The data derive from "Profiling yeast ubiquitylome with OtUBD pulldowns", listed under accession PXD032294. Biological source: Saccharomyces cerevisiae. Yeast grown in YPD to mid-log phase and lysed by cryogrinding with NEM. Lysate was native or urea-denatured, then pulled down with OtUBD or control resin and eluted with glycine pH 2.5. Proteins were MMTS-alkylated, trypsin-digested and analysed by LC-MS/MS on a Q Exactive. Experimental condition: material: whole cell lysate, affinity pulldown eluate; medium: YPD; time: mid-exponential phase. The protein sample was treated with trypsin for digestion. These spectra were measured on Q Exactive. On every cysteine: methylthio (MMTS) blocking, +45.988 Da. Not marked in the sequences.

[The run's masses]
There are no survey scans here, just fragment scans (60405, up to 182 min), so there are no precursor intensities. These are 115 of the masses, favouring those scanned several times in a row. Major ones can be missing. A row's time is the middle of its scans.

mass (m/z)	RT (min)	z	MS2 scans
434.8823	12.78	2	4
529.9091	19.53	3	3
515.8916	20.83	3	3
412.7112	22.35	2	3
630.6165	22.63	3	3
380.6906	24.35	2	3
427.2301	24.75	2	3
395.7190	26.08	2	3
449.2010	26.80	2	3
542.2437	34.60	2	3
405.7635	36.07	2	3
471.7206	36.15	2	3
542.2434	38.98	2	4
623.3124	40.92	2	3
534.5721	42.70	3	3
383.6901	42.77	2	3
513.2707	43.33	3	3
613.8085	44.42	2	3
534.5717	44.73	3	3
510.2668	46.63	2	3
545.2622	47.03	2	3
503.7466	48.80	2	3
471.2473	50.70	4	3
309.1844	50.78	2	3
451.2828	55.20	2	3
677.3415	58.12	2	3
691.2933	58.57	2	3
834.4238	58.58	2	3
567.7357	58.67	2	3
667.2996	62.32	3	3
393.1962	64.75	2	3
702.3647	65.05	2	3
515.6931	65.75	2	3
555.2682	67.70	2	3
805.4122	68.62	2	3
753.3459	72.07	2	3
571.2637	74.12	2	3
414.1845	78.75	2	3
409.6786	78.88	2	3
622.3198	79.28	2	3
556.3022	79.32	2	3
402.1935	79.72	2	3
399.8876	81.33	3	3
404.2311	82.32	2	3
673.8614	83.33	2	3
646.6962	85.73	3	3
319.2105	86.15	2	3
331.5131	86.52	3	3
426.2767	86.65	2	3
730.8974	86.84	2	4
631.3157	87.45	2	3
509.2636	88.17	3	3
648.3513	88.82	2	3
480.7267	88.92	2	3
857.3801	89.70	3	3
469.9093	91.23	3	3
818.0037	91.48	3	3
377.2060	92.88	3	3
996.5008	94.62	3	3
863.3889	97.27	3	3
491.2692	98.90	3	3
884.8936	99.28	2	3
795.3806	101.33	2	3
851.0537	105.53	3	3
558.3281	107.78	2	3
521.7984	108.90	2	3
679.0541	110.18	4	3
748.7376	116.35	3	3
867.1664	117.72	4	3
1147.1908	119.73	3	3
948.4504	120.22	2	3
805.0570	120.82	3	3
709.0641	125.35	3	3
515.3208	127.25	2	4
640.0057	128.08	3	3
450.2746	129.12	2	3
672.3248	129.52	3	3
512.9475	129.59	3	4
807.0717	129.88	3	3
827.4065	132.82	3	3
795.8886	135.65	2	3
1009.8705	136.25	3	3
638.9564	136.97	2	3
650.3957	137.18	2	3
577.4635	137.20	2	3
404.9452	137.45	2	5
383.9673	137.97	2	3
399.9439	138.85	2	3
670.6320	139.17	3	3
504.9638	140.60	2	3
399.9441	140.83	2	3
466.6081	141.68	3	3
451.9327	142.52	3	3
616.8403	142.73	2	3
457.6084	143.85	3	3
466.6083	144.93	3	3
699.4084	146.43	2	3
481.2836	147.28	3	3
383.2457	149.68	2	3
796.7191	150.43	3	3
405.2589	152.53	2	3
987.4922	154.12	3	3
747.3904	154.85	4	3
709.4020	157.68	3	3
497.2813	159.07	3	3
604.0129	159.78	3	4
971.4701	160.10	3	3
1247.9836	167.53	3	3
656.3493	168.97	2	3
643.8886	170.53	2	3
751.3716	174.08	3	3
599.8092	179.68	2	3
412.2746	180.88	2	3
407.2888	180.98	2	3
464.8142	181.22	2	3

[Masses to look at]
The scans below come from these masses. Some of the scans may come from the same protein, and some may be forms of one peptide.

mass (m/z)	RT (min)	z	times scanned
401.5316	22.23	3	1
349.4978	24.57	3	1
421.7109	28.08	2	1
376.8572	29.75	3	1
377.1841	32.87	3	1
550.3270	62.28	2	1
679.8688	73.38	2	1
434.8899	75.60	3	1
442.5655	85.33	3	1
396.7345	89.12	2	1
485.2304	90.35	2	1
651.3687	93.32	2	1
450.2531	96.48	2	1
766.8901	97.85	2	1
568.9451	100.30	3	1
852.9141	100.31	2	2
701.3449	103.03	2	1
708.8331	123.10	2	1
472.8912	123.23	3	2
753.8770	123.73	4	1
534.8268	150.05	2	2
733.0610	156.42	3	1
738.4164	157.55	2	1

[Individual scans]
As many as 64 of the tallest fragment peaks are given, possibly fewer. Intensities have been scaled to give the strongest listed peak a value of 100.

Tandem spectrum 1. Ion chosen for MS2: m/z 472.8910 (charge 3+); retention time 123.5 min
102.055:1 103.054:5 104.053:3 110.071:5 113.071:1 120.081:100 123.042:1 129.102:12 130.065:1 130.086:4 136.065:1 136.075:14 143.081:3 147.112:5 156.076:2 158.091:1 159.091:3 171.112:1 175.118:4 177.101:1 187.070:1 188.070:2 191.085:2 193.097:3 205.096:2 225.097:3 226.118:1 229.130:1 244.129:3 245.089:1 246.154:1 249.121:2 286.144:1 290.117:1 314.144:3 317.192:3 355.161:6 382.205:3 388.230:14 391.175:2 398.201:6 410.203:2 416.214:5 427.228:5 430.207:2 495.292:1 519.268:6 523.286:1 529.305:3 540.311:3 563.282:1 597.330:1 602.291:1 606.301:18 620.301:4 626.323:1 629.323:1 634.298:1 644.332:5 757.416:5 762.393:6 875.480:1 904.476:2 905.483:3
Leading candidate: KGETFGYDKWW (prob. 99%)
Protein: Oligopeptide transporter 1 (OPT1, P40897)
Fragment matches:
102.055 1 Imm-E
103.054 5 n/a
104.053 3 n/a
110.071 5 n/a
113.071 1 n/a
120.081 100 Imm-F
123.042 1 n/a
129.102 12 n/a
130.065 1 n/a
130.086 4 n/a
136.065 1 n/a
136.075 14 Imm-Y
143.081 3 n/a
147.112 5 n/a
156.076 2 n/a
158.091 1 n/a
159.091 3 Imm-W
171.112 1 n/a
175.118 4 n/a
177.101 1 n/a
187.070 1 int. GE
188.070 2 n/a
191.085 2 n/a
193.097 3 n/a
205.096 2 y1
225.097 3 n/a
226.118 1 n/a
229.130 1 n/a
244.129 3 int. DK
245.089 1 n/a
246.154 1 n/a
249.121 2 int. TF
286.144 1 n/a
290.117 1 n/a
314.144 3 n/a
317.192 3 n/a
355.161 6 n/a
382.205 3 n/a
388.230 14 n/a
391.175 2 y2
398.201 6 b4-H2O
410.203 2 n/a
416.214 5 b4
427.228 5 n/a
430.207 2 int. DKW
495.292 1 n/a
519.268 6 y3
523.286 1 n/a
529.305 3 n/a
540.311 3 n/a
563.282 1 b5
597.330 1 n/a
602.291 1 b6-H2O
606.301 18 n/a
620.301 4 b6
626.323 1 n/a
629.323 1 n/a
634.298 1 y4
644.332 5 n/a
757.416 5 n/a
762.393 6 n/a
875.480 1 n/a
904.476 2 n/a
905.483 3 n/a

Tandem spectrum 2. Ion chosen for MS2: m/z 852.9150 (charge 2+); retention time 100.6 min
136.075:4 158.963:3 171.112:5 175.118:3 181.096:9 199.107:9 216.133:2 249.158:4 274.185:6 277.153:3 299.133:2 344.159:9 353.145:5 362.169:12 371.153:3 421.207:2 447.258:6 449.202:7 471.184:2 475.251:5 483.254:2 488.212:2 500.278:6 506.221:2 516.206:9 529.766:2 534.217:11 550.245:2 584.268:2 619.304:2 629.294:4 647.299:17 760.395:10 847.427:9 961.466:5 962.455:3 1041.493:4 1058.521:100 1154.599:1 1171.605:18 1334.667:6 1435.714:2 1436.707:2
Leading candidate: GDPTYLPNSPYPEVR (prob. 99%)
Protein: Oligopeptide transporter 1 (OPT1, P40897)
Fragment matches:
136.075 4 Imm-Y
158.963 3 n/a
171.112 5 int. PT-CO
175.118 3 y1
181.096 9 int. PT-H2O
199.107 9 int. PT
216.133 2 n/a
249.158 4 int. YL-CO
274.185 6 y2
277.153 3 int. YL
299.133 2 int. PNS
344.159 9 int. PTY-H2O
353.145 5 b4-H2O
362.169 12 int. PTY
371.153 3 b4
421.207 2 n/a
447.258 6 n/a
449.202 7 n/a
471.184 2 n/a
475.251 5 int. PTYL
483.254 2 y4-NH3
488.212 2 n/a
500.278 6 y4
506.221 2 a5
516.206 9 b5-H2O
529.766 2 y9²⁺
534.217 11 b5
550.245 2 n/a
584.268 2 n/a
619.304 2 a6
629.294 4 b6-H2O
647.299 17 b6
760.395 10 y6
847.427 9 y7
961.466 5 y8
962.455 3 n/a
1041.493 4 y9-NH3
1058.521 100 y9
1154.599 1 n/a
1171.605 18 y10
1334.667 6 y11
1435.714 2 y12
1436.707 2 y12 iso1

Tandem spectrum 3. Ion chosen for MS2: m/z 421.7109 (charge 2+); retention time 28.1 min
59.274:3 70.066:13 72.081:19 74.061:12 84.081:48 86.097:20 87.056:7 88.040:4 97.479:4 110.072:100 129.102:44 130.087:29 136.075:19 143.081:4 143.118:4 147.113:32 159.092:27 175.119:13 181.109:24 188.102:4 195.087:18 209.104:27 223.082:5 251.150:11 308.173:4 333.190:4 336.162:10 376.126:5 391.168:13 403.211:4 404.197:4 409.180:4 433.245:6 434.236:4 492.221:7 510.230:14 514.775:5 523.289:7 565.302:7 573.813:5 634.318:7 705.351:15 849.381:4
Leading candidate: HAAETWK (prob. 99%)
Protein: V-type proton ATPase subunit a, Golgi isoform (STV1, P37296)
Fragment matches:
59.274 3 n/a
70.066 13 n/a
72.081 19 n/a
74.061 12 Imm-T
84.081 48 Imm-K-NH3
86.097 20 n/a
87.056 7 n/a
88.040 4 n/a
97.479 4 n/a
110.072 100 Imm-H
129.102 44 y1-H2O
130.087 29 y1-NH3
136.075 19 n/a
143.081 4 int. AA
143.118 4 n/a
147.113 32 y1
159.092 27 Imm-W
175.119 13 n/a
181.109 24 a2
188.102 4 n/a
195.087 18 n/a
209.104 27 b2
223.082 5 n/a
251.150 11 n/a
308.173 4 n/a
333.190 4 y2
336.162 10 n/a
376.126 5 n/a
391.168 13 b4-H2O
403.211 4 n/a
404.197 4 n/a
409.180 4 b4
433.245 6 n/a
434.236 4 y3
492.221 7 b5-H2O
510.230 14 b5
514.775 5 n/a
523.289 7 n/a
565.302 7 n/a
573.813 5 n/a
634.318 7 y5
705.351 15 y6
849.381 4 n/a

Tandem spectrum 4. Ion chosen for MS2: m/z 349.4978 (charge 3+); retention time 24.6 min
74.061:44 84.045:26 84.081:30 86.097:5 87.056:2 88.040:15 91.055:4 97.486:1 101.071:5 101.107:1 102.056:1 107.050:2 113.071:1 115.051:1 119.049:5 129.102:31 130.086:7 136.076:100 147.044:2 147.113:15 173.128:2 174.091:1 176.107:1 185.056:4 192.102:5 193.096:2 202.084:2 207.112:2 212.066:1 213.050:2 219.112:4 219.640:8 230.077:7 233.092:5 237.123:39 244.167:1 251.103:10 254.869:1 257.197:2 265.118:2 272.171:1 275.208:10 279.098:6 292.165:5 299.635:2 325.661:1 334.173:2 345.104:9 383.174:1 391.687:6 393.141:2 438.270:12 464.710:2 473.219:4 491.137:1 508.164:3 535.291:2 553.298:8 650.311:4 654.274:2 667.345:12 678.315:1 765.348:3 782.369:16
Leading candidate: TYDNDYKK (prob. 99%)
Protein: Oligopeptide transporter 1 (OPT1, P40897)
Fragment matches:
74.061 44 y1²⁺
84.045 26 n/a
84.081 30 Imm-K-NH3
86.097 5 n/a
87.056 2 Imm-N
88.040 15 Imm-D
91.055 4 n/a
97.486 1 n/a
101.071 5 n/a
101.107 1 Imm-K
102.056 1 n/a
107.050 2 n/a
113.071 1 n/a
115.051 1 n/a
119.049 5 n/a
129.102 31 y1-H2O
130.086 7 y1-NH3
136.076 100 Imm-Y
147.044 2 n/a
147.113 15 y1
173.128 2 n/a
174.091 1 n/a
176.107 1 n/a
185.056 4 n/a
192.102 5 n/a
193.096 2 n/a
202.084 2 n/a
207.112 2 n/a
212.066 1 n/a
213.050 2 n/a
219.112 4 n/a
219.640 8 y3²⁺
230.077 7 int. DN
233.092 5 n/a
237.123 39 a2
244.167 1 n/a
251.103 10 int. YD-CO
254.869 1 n/a
257.197 2 y2-H2O
265.118 2 b2
272.171 1 n/a
275.208 10 y2
279.098 6 int. YD
292.165 5 int. YK
299.635 2 n/a
325.661 1 y5-NH3²⁺
334.173 2 y5²⁺
345.104 9 int. DND
383.174 1 y6-NH3²⁺
391.687 6 y6²⁺
393.141 2 int. YDN
438.270 12 y3
464.710 2 y7-NH3²⁺
473.219 4 y7²⁺
491.137 1 n/a
508.164 3 int. YDND
535.291 2 y4-H2O
553.298 8 y4
650.311 4 y5-NH3
654.274 2 n/a
667.345 12 y5
678.315 1 n/a
765.348 3 y6-NH3
782.369 16 y6

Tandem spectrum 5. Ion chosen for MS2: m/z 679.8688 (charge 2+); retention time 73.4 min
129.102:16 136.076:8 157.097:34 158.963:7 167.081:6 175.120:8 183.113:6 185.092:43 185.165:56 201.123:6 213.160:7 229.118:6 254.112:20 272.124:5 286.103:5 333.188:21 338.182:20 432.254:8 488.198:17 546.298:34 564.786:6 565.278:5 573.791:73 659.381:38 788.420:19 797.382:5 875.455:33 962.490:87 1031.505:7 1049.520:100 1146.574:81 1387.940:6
Leading candidate: LVPSSSEINVASR (prob. 99%)
Protein: Essential for maintenance of the cell wall protein 1 (EMW1, P42842)
Fragment matches:
129.102 16 n/a
136.076 8 n/a
157.097 34 int. PS-CO
158.963 7 n/a
167.081 6 int. PS-H2O
175.120 8 y1
183.113 6 n/a
185.092 43 int. PS
185.165 56 a2
201.123 6 n/a
213.160 7 b2
229.118 6 n/a
254.112 20 int. PSS-H2O
272.124 5 int. PSS
286.103 5 n/a
333.188 21 y3
338.182 20 n/a
432.254 8 y4
488.198 17 int. PSSSE
546.298 34 y5
564.786 6 y11-H2O²⁺
565.278 5 y11-NH3²⁺
573.791 73 y11²⁺
659.381 38 y6
788.420 19 y7
797.382 5 n/a
875.455 33 y8
962.490 87 y9
1031.505 7 y10-H2O
1049.520 100 y10
1146.574 81 y11
1387.940 6 n/a

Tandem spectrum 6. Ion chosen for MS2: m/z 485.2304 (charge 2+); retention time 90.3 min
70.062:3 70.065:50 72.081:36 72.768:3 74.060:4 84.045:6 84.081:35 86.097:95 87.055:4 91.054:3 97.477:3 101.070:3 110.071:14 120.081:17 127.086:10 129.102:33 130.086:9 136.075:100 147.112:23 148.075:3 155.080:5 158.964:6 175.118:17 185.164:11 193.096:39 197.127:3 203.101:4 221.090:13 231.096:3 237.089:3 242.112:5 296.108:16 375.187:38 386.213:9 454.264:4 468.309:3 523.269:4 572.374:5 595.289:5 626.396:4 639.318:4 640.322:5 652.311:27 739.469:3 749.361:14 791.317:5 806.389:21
Leading candidate: YGPGSLVCK (prob. 99%)
Protein: Essential for maintenance of the cell wall protein 1 (EMW1, P42842)
Fragment matches:
70.062 3 n/a
70.065 50 Imm-P
72.081 36 Imm-V
72.768 3 n/a
74.060 4 n/a
84.045 6 n/a
84.081 35 Imm-K-NH3
86.097 95 Imm-L/I
87.055 4 n/a
91.054 3 n/a
97.477 3 n/a
101.070 3 n/a
110.071 14 n/a
120.081 17 n/a
127.086 10 int. GP-CO
129.102 33 y1-H2O
130.086 9 y1-NH3
136.075 100 Imm-Y
147.112 23 y1
148.075 3 n/a
155.080 5 int. GP
158.964 6 n/a
175.118 17 n/a
185.164 11 n/a
193.096 39 a2
197.127 3 n/a
203.101 4 n/a
221.090 13 b2
231.096 3 n/a
237.089 3 n/a
242.112 5 int. PGS
296.108 16 y2
375.187 38 y7²⁺
386.213 9 n/a
454.264 4 int. PGSLV
468.309 3 n/a
523.269 4 n/a
572.374 5 n/a
595.289 5 y5
626.396 4 n/a
639.318 4 n/a
640.322 5 n/a
652.311 27 y6
739.469 3 n/a
749.361 14 y7
791.317 5 n/a
806.389 21 y8

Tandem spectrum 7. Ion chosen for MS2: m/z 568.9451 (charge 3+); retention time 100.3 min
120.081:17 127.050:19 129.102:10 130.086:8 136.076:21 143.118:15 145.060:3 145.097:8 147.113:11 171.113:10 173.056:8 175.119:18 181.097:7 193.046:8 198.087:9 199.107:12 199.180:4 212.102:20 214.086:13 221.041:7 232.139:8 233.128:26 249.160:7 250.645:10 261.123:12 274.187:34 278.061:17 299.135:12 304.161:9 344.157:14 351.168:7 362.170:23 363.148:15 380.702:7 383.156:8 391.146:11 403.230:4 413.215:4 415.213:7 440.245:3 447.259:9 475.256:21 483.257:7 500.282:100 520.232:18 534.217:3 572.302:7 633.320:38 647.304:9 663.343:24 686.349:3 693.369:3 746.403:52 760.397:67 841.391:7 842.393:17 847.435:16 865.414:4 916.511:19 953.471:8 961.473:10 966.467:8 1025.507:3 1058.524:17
Same neutral mass as scan 2, at another charge and at about the same time. Recurring here: scan 2's b6, y1, y2, y4, y6, y7, y8 and y9.
Leading candidate: GDPTYLPNSPYPEVR (prob. 99%)
Protein: Oligopeptide transporter 1 (OPT1, P40897)
Fragment matches:
120.081 17 n/a
127.050 19 n/a
129.102 10 n/a
130.086 8 n/a
136.076 21 Imm-Y
143.118 15 n/a
145.060 3 a2
145.097 8 n/a
147.113 11 n/a
171.113 10 n/a
173.056 8 b2
175.119 18 y1
181.097 7 n/a
193.046 8 n/a
198.087 9 n/a
199.107 12 n/a
199.180 4 n/a
212.102 20 n/a
214.086 13 n/a
221.041 7 n/a
232.139 8 n/a
233.128 26 n/a
249.160 7 n/a
250.645 10 y4²⁺
261.123 12 n/a
274.187 34 y2
278.061 17 n/a
299.135 12 int. PNS
304.161 9 n/a
344.157 14 int. PTY-H2O
351.168 7 n/a
362.170 23 int. PTY
363.148 15 n/a
380.702 7 y6²⁺
383.156 8 n/a
391.146 11 n/a
403.230 4 y3
413.215 4 n/a
415.213 7 y7-H2O²⁺
440.245 3 n/a
447.259 9 n/a
475.256 21 int. PTYL
483.257 7 y4-NH3
500.282 100 y4
520.232 18 n/a
534.217 3 b5
572.302 7 n/a
633.320 38 n/a
647.304 9 b6
663.343 24 y5
686.349 3 int. PTYLPN
693.369 3 n/a
746.403 52 n/a
760.397 67 y6
841.391 7 n/a
842.393 17 n/a
847.435 16 y7
865.414 4 n/a
916.511 19 n/a
953.471 8 n/a
961.473 10 y8
966.467 8 n/a
1025.507 3 n/a
1058.524 17 y9

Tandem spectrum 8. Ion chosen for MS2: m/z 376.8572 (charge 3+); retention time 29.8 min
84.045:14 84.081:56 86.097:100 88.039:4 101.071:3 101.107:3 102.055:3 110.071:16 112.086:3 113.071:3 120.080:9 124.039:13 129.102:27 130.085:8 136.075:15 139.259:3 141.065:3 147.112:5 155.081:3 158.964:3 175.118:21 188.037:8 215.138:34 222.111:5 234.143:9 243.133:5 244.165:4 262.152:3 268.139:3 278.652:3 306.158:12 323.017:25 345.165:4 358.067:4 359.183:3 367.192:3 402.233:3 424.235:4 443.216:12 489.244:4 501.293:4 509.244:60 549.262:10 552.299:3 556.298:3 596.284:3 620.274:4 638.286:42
Leading candidate: KNGGTDIHMR (prob. 90%)
Protein: Oligopeptide transporter 1 (OPT1, P40897)
Fragment matches:
84.045 14 n/a
84.081 56 Imm-K-NH3
86.097 100 Imm-L/I
88.039 4 Imm-D
101.071 3 n/a
101.107 3 a1
102.055 3 n/a
110.071 16 Imm-H
112.086 3 Imm-R-NH3
113.071 3 b2-H2O²⁺
120.080 9 n/a
124.039 13 n/a
129.102 27 n/a
130.085 8 n/a
136.075 15 n/a
139.259 3 n/a
141.065 3 n/a
147.112 5 n/a
155.081 3 n/a
158.964 3 n/a
175.118 21 y1
188.037 8 n/a
215.138 34 n/a
222.111 5 y3²⁺
234.143 9 n/a
243.133 5 n/a
244.165 4 n/a
262.152 3 n/a
268.139 3 n/a
278.652 3 y4²⁺
306.158 12 y2
323.017 25 n/a
345.165 4 n/a
358.067 4 n/a
359.183 3 n/a
367.192 3 n/a
402.233 3 n/a
424.235 4 n/a
443.216 12 y3
489.244 4 n/a
501.293 4 n/a
509.244 60 n/a
549.262 10 n/a
552.299 3 n/a
556.298 3 y4
596.284 3 n/a
620.274 4 n/a
638.286 42 n/a

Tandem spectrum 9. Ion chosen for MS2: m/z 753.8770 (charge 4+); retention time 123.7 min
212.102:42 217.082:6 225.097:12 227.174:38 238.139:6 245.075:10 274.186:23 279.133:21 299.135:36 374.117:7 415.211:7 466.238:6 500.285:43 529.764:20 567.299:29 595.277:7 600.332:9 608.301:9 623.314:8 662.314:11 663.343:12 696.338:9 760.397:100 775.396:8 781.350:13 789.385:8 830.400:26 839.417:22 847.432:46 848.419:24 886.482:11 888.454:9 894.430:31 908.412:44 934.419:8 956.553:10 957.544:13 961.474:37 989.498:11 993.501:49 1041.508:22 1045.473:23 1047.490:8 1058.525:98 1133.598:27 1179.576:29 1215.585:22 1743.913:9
Leading candidate: HSIQEEGLVWKGDPTYLPNSPYPEVR at M+1 (prob. 99%)
Protein: Oligopeptide transporter 1 (OPT1, P40897)
Fragment matches:
212.102 42 int. PN
217.082 6 n/a
225.097 12 b2
227.174 38 n/a
238.139 6 n/a
245.075 10 n/a
274.186 23 y2
279.133 21 n/a
299.135 36 int. PNS
374.117 7 n/a
415.211 7 y7-H2O²⁺
466.238 6 b4
500.285 43 y4
529.764 20 y9²⁺
567.299 29 n/a
595.277 7 b5
600.332 9 n/a
608.301 9 n/a
623.314 8 n/a
662.314 11 n/a
663.343 12 y5
696.338 9 n/a
760.397 100 y6
775.396 8 n/a
781.350 13 b7
789.385 8 n/a
830.400 26 y7-NH3
839.417 22 b15²⁺
847.432 46 y7
848.419 24 n/a
886.482 11 n/a
888.454 9 n/a
894.430 31 b8
908.412 44 n/a
934.419 8 n/a
956.553 10 n/a
957.544 13 n/a
961.474 37 y8
989.498 11 n/a
993.501 49 b9
1041.508 22 y9-NH3
1045.473 23 n/a
1047.490 8 n/a
1058.525 98 y9
1133.598 27 n/a
1179.576 29 b10
1215.585 22 n/a
1743.913 9 n/a

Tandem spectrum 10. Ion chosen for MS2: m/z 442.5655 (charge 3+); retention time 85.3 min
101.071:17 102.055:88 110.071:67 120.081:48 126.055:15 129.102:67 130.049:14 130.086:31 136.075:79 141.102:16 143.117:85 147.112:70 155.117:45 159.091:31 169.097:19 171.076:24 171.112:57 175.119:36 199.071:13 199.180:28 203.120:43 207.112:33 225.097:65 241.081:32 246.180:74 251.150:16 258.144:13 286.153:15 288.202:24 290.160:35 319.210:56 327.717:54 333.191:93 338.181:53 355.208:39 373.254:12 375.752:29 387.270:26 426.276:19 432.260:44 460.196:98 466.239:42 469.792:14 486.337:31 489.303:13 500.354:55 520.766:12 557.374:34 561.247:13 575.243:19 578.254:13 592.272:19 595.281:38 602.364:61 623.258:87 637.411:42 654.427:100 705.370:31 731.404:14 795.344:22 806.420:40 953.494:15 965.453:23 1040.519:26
Leading candidate: HSIQEEGLVWK (prob. 99%)
Protein: Oligopeptide transporter 1 (OPT1, P40897)
Fragment matches:
101.071 17 Imm-Q
102.055 88 Imm-E
110.071 67 Imm-H
120.081 48 n/a
126.055 15 n/a
129.102 67 y1-H2O
130.049 14 n/a
130.086 31 y1-NH3
136.075 79 n/a
141.102 16 n/a
143.117 85 n/a
147.112 70 y1
155.117 45 n/a
159.091 31 Imm-W
169.097 19 n/a
171.076 24 n/a
171.112 57 n/a
175.119 36 n/a
199.071 13 n/a
199.180 28 n/a
203.120 43 n/a
207.112 33 n/a
225.097 65 b2
241.081 32 n/a
246.180 74 n/a
251.150 16 n/a
258.144 13 n/a
286.153 15 n/a
288.202 24 n/a
290.160 35 n/a
319.210 56 n/a
327.717 54 n/a
333.191 93 y2
338.181 53 b3
355.208 39 n/a
373.254 12 n/a
375.752 29 n/a
387.270 26 n/a
426.276 19 n/a
432.260 44 y3
460.196 98 n/a
466.239 42 b4
469.792 14 n/a
486.337 31 n/a
489.303 13 n/a
500.354 55 n/a
520.766 12 n/a
557.374 34 n/a
561.247 13 n/a
575.243 19 n/a
578.254 13 b5-NH3
592.272 19 n/a
595.281 38 b5
602.364 61 y5
623.258 87 n/a
637.411 42 n/a
654.427 100 n/a
705.370 31 n/a
731.404 14 y6
795.344 22 n/a
806.420 40 n/a
953.494 15 n/a
965.453 23 n/a
1040.519 26 n/a
Probable second peptide in the scan: IGLSFTTDKDVK (3+), giving b2 171.112, y2 246.180, y4 489.303, y6 705.370, y7 806.420, y8 953.494, y9 1040.519

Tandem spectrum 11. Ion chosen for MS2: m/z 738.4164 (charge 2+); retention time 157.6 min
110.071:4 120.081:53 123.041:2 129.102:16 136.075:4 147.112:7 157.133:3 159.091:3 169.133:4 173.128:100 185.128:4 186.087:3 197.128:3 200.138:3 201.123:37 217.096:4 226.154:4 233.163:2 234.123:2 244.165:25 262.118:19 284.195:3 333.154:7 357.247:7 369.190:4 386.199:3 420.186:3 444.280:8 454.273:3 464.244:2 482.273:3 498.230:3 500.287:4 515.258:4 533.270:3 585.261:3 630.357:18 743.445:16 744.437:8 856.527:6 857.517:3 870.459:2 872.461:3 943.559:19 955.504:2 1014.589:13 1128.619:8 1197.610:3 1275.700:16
Leading candidate: TVFNASIIWSLPK (prob. 99%)
Protein: Oligopeptide transporter 1 (OPT1, P40897)
Fragment matches:
110.071 4 n/a
120.081 53 Imm-F
123.041 2 n/a
129.102 16 y1-H2O
136.075 4 n/a
147.112 7 y1
157.133 3 n/a
159.091 3 Imm-W
169.133 4 n/a
173.128 100 a2
185.128 4 n/a
186.087 3 int. NA
197.128 3 n/a
200.138 3 n/a
201.123 37 b2
217.096 4 n/a
226.154 4 y2-H2O
233.163 2 n/a
234.123 2 int. FN-CO
244.165 25 y2
262.118 19 int. FN
284.195 3 n/a
333.154 7 int. FNA
357.247 7 y3
369.190 4 n/a
386.199 3 int. NASI
420.186 3 int. FNAS
444.280 8 y4
454.273 3 n/a
464.244 2 n/a
482.273 3 n/a
498.230 3 n/a
500.287 4 int. SIIW
515.258 4 b5-H2O
533.270 3 b5
585.261 3 n/a
630.357 18 y5
743.445 16 y6
744.437 8 n/a
856.527 6 y7
857.517 3 n/a
870.459 2 n/a
872.461 3 n/a
943.559 19 y8
955.504 2 n/a
1014.589 13 y9
1128.619 8 y10
1197.610 3 n/a
1275.700 16 y11

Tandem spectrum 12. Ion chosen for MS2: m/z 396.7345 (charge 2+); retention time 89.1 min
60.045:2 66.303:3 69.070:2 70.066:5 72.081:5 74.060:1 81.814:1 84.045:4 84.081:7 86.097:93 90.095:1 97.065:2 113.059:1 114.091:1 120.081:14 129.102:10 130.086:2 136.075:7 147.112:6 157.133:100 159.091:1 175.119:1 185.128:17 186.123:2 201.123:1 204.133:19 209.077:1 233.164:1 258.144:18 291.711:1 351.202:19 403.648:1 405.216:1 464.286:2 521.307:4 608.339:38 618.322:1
Leading candidate: AISGLFGK (prob. 99%)
Protein: Essential for maintenance of the cell wall protein 1 (EMW1, P42842)
Fragment matches:
60.045 2 Imm-S
66.303 3 n/a
69.070 2 n/a
70.066 5 n/a
72.081 5 n/a
74.060 1 n/a
81.814 1 n/a
84.045 4 n/a
84.081 7 Imm-K-NH3
86.097 93 Imm-L/I
90.095 1 n/a
97.065 2 n/a
113.059 1 n/a
114.091 1 n/a
120.081 14 Imm-F
129.102 10 y1-H2O
130.086 2 y1-NH3
136.075 7 n/a
147.112 6 y1
157.133 100 a2
159.091 1 n/a
175.119 1 n/a
185.128 17 b2
186.123 2 y2-H2O
201.123 1 int. IS
204.133 19 y2
209.077 1 n/a
233.164 1 n/a
258.144 18 int. ISG
291.711 1 n/a
351.202 19 y3
403.648 1 n/a
405.216 1 n/a
464.286 2 y4
521.307 4 y5
608.339 38 y6
618.322 1 n/a

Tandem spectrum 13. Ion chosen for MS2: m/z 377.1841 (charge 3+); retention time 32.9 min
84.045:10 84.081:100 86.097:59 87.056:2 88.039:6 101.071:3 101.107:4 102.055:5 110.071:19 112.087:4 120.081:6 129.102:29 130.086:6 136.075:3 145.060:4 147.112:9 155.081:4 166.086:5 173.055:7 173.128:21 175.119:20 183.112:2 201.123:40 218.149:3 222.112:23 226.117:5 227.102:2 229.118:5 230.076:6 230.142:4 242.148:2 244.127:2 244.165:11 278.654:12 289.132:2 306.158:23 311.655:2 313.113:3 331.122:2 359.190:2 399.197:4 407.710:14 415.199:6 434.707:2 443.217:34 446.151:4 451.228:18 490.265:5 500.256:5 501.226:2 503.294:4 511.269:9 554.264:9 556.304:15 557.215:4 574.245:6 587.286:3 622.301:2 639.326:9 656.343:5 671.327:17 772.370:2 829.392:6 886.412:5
Compared with scan 8, the neutral mass is about 0.98 Da heavier. The peaks in common include that scan's y1, y2, y3, y3²⁺, y4 and y4²⁺.
Leading candidate: KN(deam)GGTDIHMR (prob. 99%)
Protein: Oligopeptide transporter 1 (OPT1, P40897)
Fragment matches:
84.045 10 n/a
84.081 100 Imm-K-NH3
86.097 59 Imm-L/I
87.056 2 n/a
88.039 6 Imm-D
101.071 3 n/a
101.107 4 a1
102.055 5 n/a
110.071 19 Imm-H
112.087 4 Imm-R-NH3
120.081 6 n/a
129.102 29 n/a
130.086 6 n/a
136.075 3 n/a
145.060 4 int. N(deam)G-CO
147.112 9 n/a
155.081 4 n/a
166.086 5 n/a
173.055 7 int. N(deam)G
173.128 21 n/a
175.119 20 y1
183.112 2 n/a
201.123 40 int. DI-CO
218.149 3 n/a
222.112 23 y3²⁺
226.117 5 b2-H2O
227.102 2 b2-NH3
229.118 5 int. DI
230.076 6 int. N(deam)GG
230.142 4 n/a
242.148 2 n/a
244.127 2 b2
244.165 11 n/a
278.654 12 y4²⁺
289.132 2 y2-NH3
306.158 23 y2
311.655 2 n/a
313.113 3 n/a
331.122 2 int. N(deam)GGT
359.190 2 n/a
399.197 4 n/a
407.710 14 n/a
415.199 6 y7²⁺
434.707 2 y8-H2O²⁺
443.217 34 y3
446.151 4 n/a
451.228 18 n/a
490.265 5 n/a
500.256 5 n/a
501.226 2 y9²⁺
503.294 4 n/a
511.269 9 n/a
554.264 9 n/a
556.304 15 y4
557.215 4 b6-NH3
574.245 6 b6
587.286 3 n/a
622.301 2 n/a
639.326 9 n/a
656.343 5 n/a
671.327 17 y5
772.370 2 y6
829.392 6 y7
886.412 5 y8

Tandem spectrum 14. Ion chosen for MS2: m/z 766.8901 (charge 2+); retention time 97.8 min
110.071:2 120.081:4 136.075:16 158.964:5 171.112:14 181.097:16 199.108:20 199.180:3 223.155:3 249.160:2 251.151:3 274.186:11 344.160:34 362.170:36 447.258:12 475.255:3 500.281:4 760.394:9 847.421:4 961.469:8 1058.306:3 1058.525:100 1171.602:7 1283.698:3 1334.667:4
Against scan 7, the neutral mass is about 172.05 Da lighter. The peaks in common include that scan's y2, y4, y6, y7, y8 and y9. Moved by the same mass: that scan's b5 to 362.170 (b3 here), b6 to 475.255 (b4 here).
Leading candidate: PTYLPNSPYPEVR (prob. 99%)
Protein: Oligopeptide transporter 1 (OPT1, P40897)
Fragment matches:
110.071 2 n/a
120.081 4 n/a
136.075 16 Imm-Y
158.964 5 n/a
171.112 14 a2
181.097 16 b2-H2O
199.108 20 b2
199.180 3 n/a
223.155 3 n/a
249.160 2 n/a
251.151 3 n/a
274.186 11 y2
344.160 34 b3-H2O
362.170 36 b3
447.258 12 a4
475.255 3 b4
500.281 4 y4
760.394 9 y6
847.421 4 y7
961.469 8 y8
1058.306 3 n/a
1058.525 100 y9
1171.602 7 y10
1283.698 3 n/a
1334.667 4 y11

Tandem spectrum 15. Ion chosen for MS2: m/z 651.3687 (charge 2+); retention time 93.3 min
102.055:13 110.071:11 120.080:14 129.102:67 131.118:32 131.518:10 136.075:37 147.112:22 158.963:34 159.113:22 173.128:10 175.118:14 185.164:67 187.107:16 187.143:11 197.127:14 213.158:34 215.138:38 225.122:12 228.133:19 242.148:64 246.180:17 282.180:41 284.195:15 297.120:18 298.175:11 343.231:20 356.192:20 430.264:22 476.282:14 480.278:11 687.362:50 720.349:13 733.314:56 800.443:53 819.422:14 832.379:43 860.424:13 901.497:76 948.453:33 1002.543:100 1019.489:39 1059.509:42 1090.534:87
Leading candidate: VSLTTIEQSPVK (prob. 99%)
Protein: ADIPOR-like receptor IZH4 (IZH4, Q99393)
Fragment matches:
102.055 13 Imm-E
110.071 11 n/a
120.080 14 n/a
129.102 67 y1-H2O
131.118 32 n/a
131.518 10 n/a
136.075 37 n/a
147.112 22 y1
158.963 34 n/a
159.113 22 a2
173.128 10 n/a
175.118 14 n/a
185.164 67 n/a
187.107 16 b2
187.143 11 n/a
197.127 14 n/a
213.158 34 n/a
215.138 38 n/a
225.122 12 n/a
228.133 19 n/a
242.148 64 n/a
246.180 17 y2
282.180 41 b3-H2O
284.195 15 n/a
297.120 18 n/a
298.175 11 n/a
343.231 20 y3
356.192 20 n/a
430.264 22 y4
476.282 14 n/a
480.278 11 n/a
687.362 50 y6
720.349 13 n/a
733.314 56 n/a
800.443 53 y7
819.422 14 n/a
832.379 43 n/a
860.424 13 n/a
901.497 76 y8
948.453 33 n/a
1002.543 100 y9
1019.489 39 n/a
1059.509 42 n/a
1090.534 87 n/a
Probable second peptide in the scan: VIAAEVEDITSR (2+), giving y1 175.118, b2 213.158, b3 284.195, y4 476.282, y6 720.349, y8 948.453, y9 1019.489, y10 1090.534

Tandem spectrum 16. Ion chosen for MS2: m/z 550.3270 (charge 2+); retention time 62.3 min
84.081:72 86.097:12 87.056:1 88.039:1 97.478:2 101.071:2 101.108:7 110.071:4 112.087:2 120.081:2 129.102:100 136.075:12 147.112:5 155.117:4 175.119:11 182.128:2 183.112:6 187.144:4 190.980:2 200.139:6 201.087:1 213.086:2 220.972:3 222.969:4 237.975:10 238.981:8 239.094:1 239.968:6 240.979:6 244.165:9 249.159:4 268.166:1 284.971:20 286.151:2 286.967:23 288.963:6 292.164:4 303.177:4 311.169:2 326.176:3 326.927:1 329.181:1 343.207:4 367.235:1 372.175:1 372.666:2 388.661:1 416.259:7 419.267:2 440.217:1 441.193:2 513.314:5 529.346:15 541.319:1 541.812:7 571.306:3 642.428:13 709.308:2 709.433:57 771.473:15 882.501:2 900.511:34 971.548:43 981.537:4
Leading candidate: KAEEILLQR (prob. 99%)
Protein: Essential for maintenance of the cell wall protein 1 (EMW1, P42842)
Fragment matches:
84.081 72 Imm-K-NH3
86.097 12 Imm-L/I
87.056 1 n/a
88.039 1 n/a
97.478 2 n/a
101.071 2 Imm-Q
101.108 7 a1
110.071 4 n/a
112.087 2 Imm-R-NH3
120.081 2 n/a
129.102 100 n/a
136.075 12 n/a
147.112 5 n/a
155.117 4 n/a
175.119 11 y1
182.128 2 b2-H2O
183.112 6 b2-NH3
187.144 4 n/a
190.980 2 n/a
200.139 6 b2
201.087 1 n/a
213.086 2 n/a
220.972 3 n/a
222.969 4 n/a
237.975 10 n/a
238.981 8 n/a
239.094 1 n/a
239.968 6 n/a
240.979 6 n/a
244.165 9 n/a
249.159 4 n/a
268.166 1 n/a
284.971 20 n/a
286.151 2 y2-NH3
286.967 23 n/a
288.963 6 n/a
292.164 4 n/a
303.177 4 y2
311.169 2 b3-H2O
326.176 3 n/a
326.927 1 n/a
329.181 1 b3
343.207 4 n/a
367.235 1 n/a
372.175 1 int. EEI
372.666 2 n/a
388.661 1 n/a
416.259 7 y3
419.267 2 n/a
440.217 1 b4-H2O
441.193 2 b4-NH3
513.314 5 n/a
529.346 15 y4
541.319 1 prec-H2O²⁺
541.812 7 prec-NH3²⁺
571.306 3 b5
642.428 13 y5
709.308 2 n/a
709.433 57 n/a
771.473 15 y6
882.501 2 y7-H2O
900.511 34 y7
971.548 43 y8
981.537 4 n/a

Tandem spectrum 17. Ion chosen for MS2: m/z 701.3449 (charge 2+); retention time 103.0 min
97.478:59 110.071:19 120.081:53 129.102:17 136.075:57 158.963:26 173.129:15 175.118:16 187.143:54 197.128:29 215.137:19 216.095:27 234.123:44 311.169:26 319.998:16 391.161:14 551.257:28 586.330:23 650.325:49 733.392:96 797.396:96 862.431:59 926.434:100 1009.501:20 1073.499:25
Leading candidate: ITNFEFVM(ox)TGAR (prob. 99%)
Protein: Essential for maintenance of the cell wall protein 1 (EMW1, P42842)
Fragment matches:
97.478 59 n/a
110.071 19 n/a
120.081 53 Imm-F
129.102 17 n/a
136.075 57 n/a
158.963 26 n/a
173.129 15 n/a
175.118 16 y1
187.143 54 a2
197.128 29 b2-H2O
215.137 19 b2
216.095 27 int. TN
234.123 44 n/a
311.169 26 b3-H2O
319.998 16 n/a
391.161 14 int. NFE
551.257 28 y5
586.330 23 y6-CH4SO
650.325 49 y6
733.392 96 y7-CH4SO
797.396 96 y7
862.431 59 y8-CH4SO
926.434 100 y8
1009.501 20 y9-CH4SO
1073.499 25 y9

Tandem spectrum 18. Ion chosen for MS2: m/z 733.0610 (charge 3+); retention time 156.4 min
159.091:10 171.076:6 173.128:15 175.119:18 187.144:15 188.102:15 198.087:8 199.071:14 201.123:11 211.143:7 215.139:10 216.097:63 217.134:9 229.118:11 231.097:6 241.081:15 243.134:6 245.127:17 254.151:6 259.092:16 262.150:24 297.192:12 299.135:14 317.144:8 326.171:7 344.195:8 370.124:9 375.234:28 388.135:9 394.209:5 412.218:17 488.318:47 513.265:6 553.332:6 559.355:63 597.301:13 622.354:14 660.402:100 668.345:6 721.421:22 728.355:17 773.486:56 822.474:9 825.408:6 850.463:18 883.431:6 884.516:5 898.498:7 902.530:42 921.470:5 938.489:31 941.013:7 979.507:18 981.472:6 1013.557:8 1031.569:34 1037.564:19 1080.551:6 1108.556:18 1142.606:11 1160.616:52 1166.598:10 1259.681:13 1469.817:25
Leading candidate: NTTPAKDPLVEEELTALLSR (prob. 99%)
Protein: Essential for maintenance of the cell wall protein 1 (EMW1, P42842)
Fragment matches:
159.091 10 n/a
171.076 6 n/a
173.128 15 int. LS-CO
175.119 18 y1
187.144 15 int. LT-CO
188.102 15 a2
198.087 8 b2-H2O
199.071 14 b2-NH3
201.123 11 int. LS
211.143 7 int. PL
215.139 10 int. LT
216.097 63 b2
217.134 9 n/a
229.118 11 int. VE
231.097 6 int. EE-CO
241.081 15 int. EE-H2O
243.134 6 int. EL
245.127 17 y2-NH3
254.151 6 n/a
259.092 16 int. EE
262.150 24 y2
297.192 12 int. PAK
299.135 14 b3-H2O
317.144 8 b3
326.171 7 int. DPL
344.195 8 n/a
370.124 9 int. EEE-H2O
375.234 28 y3
388.135 9 int. EEE
394.209 5 n/a
412.218 17 int. PAKD
488.318 47 y4
513.265 6 n/a
553.332 6 n/a
559.355 63 y5
597.301 13 n/a
622.354 14 int. PAKDPL
660.402 100 y6
668.345 6 n/a
721.421 22 n/a
728.355 17 b7
773.486 56 y7
822.474 9 n/a
825.408 6 b8
850.463 18 n/a
883.431 6 n/a
884.516 5 y8-H2O
898.498 7 n/a
902.530 42 y8
921.470 5 b9-NH3
938.489 31 b9
941.013 7 y17²⁺
979.507 18 n/a
981.472 6 n/a
1013.557 8 y9-H2O
1031.569 34 y9
1037.564 19 b10
1080.551 6 n/a
1108.556 18 n/a
1142.606 11 y10-H2O
1160.616 52 y10
1166.598 10 b11
1259.681 13 y11
1469.817 25 y13

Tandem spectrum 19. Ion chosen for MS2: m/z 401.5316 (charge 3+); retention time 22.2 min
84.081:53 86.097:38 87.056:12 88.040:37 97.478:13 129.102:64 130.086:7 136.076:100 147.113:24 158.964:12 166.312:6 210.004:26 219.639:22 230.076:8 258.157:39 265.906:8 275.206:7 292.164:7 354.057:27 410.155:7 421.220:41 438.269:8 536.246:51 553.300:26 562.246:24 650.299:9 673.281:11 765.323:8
Against scan 4, this peptide measures about 156.10 Da heavier. Shared peaks include that scan's y1, y2, y3, y3²⁺ and y4. Moved by the same mass: scan 4's b2 to 421.220 (b3 here).
Leading candidate: RTYDNDYKK (prob. 99%)
Protein: Oligopeptide transporter 1 (OPT1, P40897)
Fragment matches:
84.081 53 Imm-K-NH3
86.097 38 n/a
87.056 12 Imm-N
88.040 37 Imm-D
97.478 13 n/a
129.102 64 y1-H2O
130.086 7 y1-NH3
136.076 100 Imm-Y
147.113 24 y1
158.964 12 n/a
166.312 6 n/a
210.004 26 n/a
219.639 22 y3²⁺
230.076 8 int. DN
258.157 39 b2
265.906 8 n/a
275.206 7 y2
292.164 7 int. YK
354.057 27 n/a
410.155 7 n/a
421.220 41 b3
438.269 8 y3
536.246 51 b4
553.300 26 y4
562.246 24 n/a
650.299 9 b5
673.281 11 n/a
765.323 8 b6

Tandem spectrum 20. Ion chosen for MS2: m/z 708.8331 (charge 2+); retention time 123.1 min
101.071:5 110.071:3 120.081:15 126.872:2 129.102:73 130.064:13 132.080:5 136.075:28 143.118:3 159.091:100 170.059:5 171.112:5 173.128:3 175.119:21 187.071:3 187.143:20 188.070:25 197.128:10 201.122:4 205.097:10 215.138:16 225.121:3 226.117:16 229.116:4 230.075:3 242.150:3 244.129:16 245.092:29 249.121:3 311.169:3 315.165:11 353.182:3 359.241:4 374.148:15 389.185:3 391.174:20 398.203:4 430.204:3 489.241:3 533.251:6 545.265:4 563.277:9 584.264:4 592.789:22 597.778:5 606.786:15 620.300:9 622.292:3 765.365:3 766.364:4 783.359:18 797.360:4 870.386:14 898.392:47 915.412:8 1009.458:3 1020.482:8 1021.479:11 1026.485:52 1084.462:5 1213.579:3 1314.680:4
The same neutral mass as scan 1, in a different charge state and at about the same time. Recurring here: that scan's b5, b6, y1 and y2.
Leading candidate: KGETFGYDKWW (prob. 99%)
Protein: Oligopeptide transporter 1 (OPT1, P40897)
Fragment matches:
101.071 5 n/a
110.071 3 n/a
120.081 15 Imm-F
126.872 2 n/a
129.102 73 n/a
130.064 13 n/a
132.080 5 n/a
136.075 28 Imm-Y
143.118 3 n/a
159.091 100 Imm-W
170.059 5 n/a
171.112 5 n/a
173.128 3 n/a
175.119 21 n/a
187.071 3 int. GE
187.143 20 n/a
188.070 25 n/a
197.128 10 n/a
201.122 4 n/a
205.097 10 y1
215.138 16 n/a
225.121 3 n/a
226.117 16 n/a
229.116 4 n/a
230.075 3 n/a
242.150 3 n/a
244.129 16 int. DK
245.092 29 n/a
249.121 3 int. TF
311.169 3 n/a
315.165 11 b3
353.182 3 n/a
359.241 4 n/a
374.148 15 n/a
389.185 3 n/a
391.174 20 y2
398.203 4 b4-H2O
430.204 3 int. DKW
489.241 3 n/a
533.251 6 n/a
545.265 4 b5-H2O
563.277 9 b5
584.264 4 n/a
592.789 22 n/a
597.778 5 b10-H2O²⁺
606.786 15 b10²⁺
620.300 9 b6
622.292 3 n/a
765.365 3 n/a
766.364 4 n/a
783.359 18 b7
797.360 4 y5
870.386 14 n/a
898.392 47 b8
915.412 8 n/a
1009.458 3 b9-NH3
1020.482 8 n/a
1021.479 11 n/a
1026.485 52 b9
1084.462 5 n/a
1213.579 3 n/a
1314.680 4 n/a

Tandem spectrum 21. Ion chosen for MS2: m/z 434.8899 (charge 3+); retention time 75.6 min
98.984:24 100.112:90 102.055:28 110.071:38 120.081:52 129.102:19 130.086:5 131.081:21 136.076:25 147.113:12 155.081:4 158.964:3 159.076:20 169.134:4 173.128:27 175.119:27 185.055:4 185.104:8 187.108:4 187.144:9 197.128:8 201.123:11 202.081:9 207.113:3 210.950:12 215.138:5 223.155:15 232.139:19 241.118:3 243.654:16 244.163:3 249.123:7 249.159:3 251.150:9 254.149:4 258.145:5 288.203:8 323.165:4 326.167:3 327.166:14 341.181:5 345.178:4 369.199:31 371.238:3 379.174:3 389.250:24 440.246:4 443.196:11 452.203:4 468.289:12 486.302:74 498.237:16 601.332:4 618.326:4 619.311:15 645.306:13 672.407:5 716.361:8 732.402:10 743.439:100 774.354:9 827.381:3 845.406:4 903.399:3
Leading candidate: SAVSIEDDPTIR (prob. 99%)
Protein: Oligopeptide transporter 1 (OPT1, P40897)
Fragment matches:
98.984 24 n/a
100.112 90 n/a
102.055 28 Imm-E
110.071 38 n/a
120.081 52 n/a
129.102 19 n/a
130.086 5 n/a
131.081 21 a2
136.076 25 n/a
147.113 12 n/a
155.081 4 n/a
158.964 3 n/a
159.076 20 b2
169.134 4 n/a
173.128 27 n/a
175.119 27 y1
185.055 4 n/a
185.104 8 n/a
187.108 4 n/a
187.144 9 n/a
197.128 8 n/a
201.123 11 n/a
202.081 9 n/a
207.113 3 n/a
210.950 12 n/a
215.138 5 n/a
223.155 15 n/a
232.139 19 n/a
241.118 3 n/a
243.654 16 y4²⁺
244.163 3 n/a
249.123 7 n/a
249.159 3 n/a
251.150 9 n/a
254.149 4 n/a
258.145 5 b3
288.203 8 y2
323.165 4 n/a
326.167 3 n/a
327.166 14 b4-H2O
341.181 5 n/a
345.178 4 b4
369.199 31 n/a
371.238 3 y3-H2O
379.174 3 n/a
389.250 24 y3
440.246 4 b5-H2O
443.196 11 n/a
452.203 4 n/a
468.289 12 y4-H2O
486.302 74 y4
498.237 16 n/a
601.332 4 y5
618.326 4 n/a
619.311 15 n/a
645.306 13 n/a
672.407 5 n/a
716.361 8 y6
732.402 10 n/a
743.439 100 n/a
774.354 9 n/a
827.381 3 y7-H2O
845.406 4 y7
903.399 3 n/a

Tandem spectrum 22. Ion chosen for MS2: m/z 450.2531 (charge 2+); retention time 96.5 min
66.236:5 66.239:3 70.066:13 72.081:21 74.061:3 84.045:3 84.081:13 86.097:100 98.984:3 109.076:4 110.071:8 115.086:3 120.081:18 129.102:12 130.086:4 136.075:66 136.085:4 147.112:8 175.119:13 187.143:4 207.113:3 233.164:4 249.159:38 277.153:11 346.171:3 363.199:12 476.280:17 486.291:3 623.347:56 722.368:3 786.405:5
Leading candidate: LYFISTR (prob. 99%)
Protein: Dipeptidyl aminopeptidase B (DAP2, P18962)
Fragment matches:
66.236 5 n/a
66.239 3 n/a
70.066 13 n/a
72.081 21 n/a
74.061 3 Imm-T
84.045 3 n/a
84.081 13 n/a
86.097 100 Imm-L/I
98.984 3 n/a
109.076 4 n/a
110.071 8 n/a
115.086 3 n/a
120.081 18 Imm-F
129.102 12 n/a
130.086 4 n/a
136.075 66 Imm-Y
136.085 4 n/a
147.112 8 n/a
175.119 13 y1
187.143 4 n/a
207.113 3 n/a
233.164 4 n/a
249.159 38 a2
277.153 11 b2
346.171 3 y3-NH3
363.199 12 y3
476.280 17 y4
486.291 3 n/a
623.347 56 y5
722.368 3 n/a
786.405 5 y6

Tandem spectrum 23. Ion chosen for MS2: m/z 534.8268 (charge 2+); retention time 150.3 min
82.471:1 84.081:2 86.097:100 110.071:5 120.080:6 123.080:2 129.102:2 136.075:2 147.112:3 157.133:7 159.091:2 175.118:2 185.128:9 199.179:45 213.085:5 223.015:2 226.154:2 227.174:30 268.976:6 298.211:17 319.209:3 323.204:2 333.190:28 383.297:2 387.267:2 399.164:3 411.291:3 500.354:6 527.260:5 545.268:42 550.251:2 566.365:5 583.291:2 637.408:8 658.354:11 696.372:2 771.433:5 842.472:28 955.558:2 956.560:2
Leading candidate: ILALLPDWK (prob. 99%)
Protein: Oligopeptide transporter 1 (OPT1, P40897)
Fragment matches:
82.471 1 n/a
84.081 2 Imm-K-NH3
86.097 100 Imm-L/I
110.071 5 n/a
120.080 6 n/a
123.080 2 n/a
129.102 2 y1-H2O
136.075 2 n/a
147.112 3 y1
157.133 7 int. LA-CO
159.091 2 Imm-W
175.118 2 n/a
185.128 9 int. LA
199.179 45 a2
213.085 5 int. PD
223.015 2 n/a
226.154 2 n/a
227.174 30 b2
268.976 6 n/a
298.211 17 b3
319.209 3 n/a
323.204 2 n/a
333.190 28 y2
383.297 2 a4
387.267 2 n/a
399.164 3 int. PDW
411.291 3 b4
500.354 6 n/a
527.260 5 y4-H2O
545.268 42 y4
550.251 2 n/a
566.365 5 n/a
583.291 2 n/a
637.408 8 n/a
658.354 11 y5
696.372 2 n/a
771.433 5 y6
842.472 28 y7
955.558 2 y8
956.560 2 y8 iso1

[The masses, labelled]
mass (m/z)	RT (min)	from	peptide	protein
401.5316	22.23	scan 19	RTYDNDYKK	OPT1
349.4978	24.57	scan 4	TYDNDYKK	OPT1
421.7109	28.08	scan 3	HAAETWK	STV1
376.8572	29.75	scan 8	KNGGTDIHMR	OPT1
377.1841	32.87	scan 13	KN(deam)GGTDIHMR	OPT1
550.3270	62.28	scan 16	KAEEILLQR	EMW1
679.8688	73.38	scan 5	LVPSSSEINVASR	EMW1
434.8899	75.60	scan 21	SAVSIEDDPTIR	OPT1
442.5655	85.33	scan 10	HSIQEEGLVWK	OPT1
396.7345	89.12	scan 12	AISGLFGK	EMW1
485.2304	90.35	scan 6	YGPGSLVCK	EMW1
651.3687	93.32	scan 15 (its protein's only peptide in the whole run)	VSLTTIEQSPVK	IZH4 (rests on one peptide)
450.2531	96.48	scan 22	LYFISTR	DAP2
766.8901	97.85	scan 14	PTYLPNSPYPEVR	OPT1
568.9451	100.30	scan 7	GDPTYLPNSPYPEVR	OPT1
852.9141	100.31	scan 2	GDPTYLPNSPYPEVR	OPT1
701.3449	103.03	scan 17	ITNFEFVM(ox)TGAR	EMW1
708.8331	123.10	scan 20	KGETFGYDKWW	OPT1
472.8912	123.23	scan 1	KGETFGYDKWW	OPT1
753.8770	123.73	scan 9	HSIQEEGLVWKGDPTYLPNSPYPEVR at M+1	OPT1
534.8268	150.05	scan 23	ILALLPDWK	OPT1
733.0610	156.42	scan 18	NTTPAKDPLVEEELTALLSR	EMW1
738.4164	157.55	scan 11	TVFNASIIWSLPK	OPT1

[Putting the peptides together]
- Scans 1, 2, 4, 7, 8, 9, 10, 11, 13, 14, 19, 20, 21 and 23: 11 peptides of Oligopeptide transporter 1 (OPT1, P40897). These scans cover residues 66-103, 151-159, 462-471, 637-649, 775-783 and 789-799 of its 799 residues.
- Scans 5, 6, 12, 16, 17 and 18: 6 peptides of Essential for maintenance of the cell wall protein 1 (EMW1, P42842). These scans cover residues 111-118, 279-290, 413-432, 485-497, 554-562 and 859-867 of its 904 residues.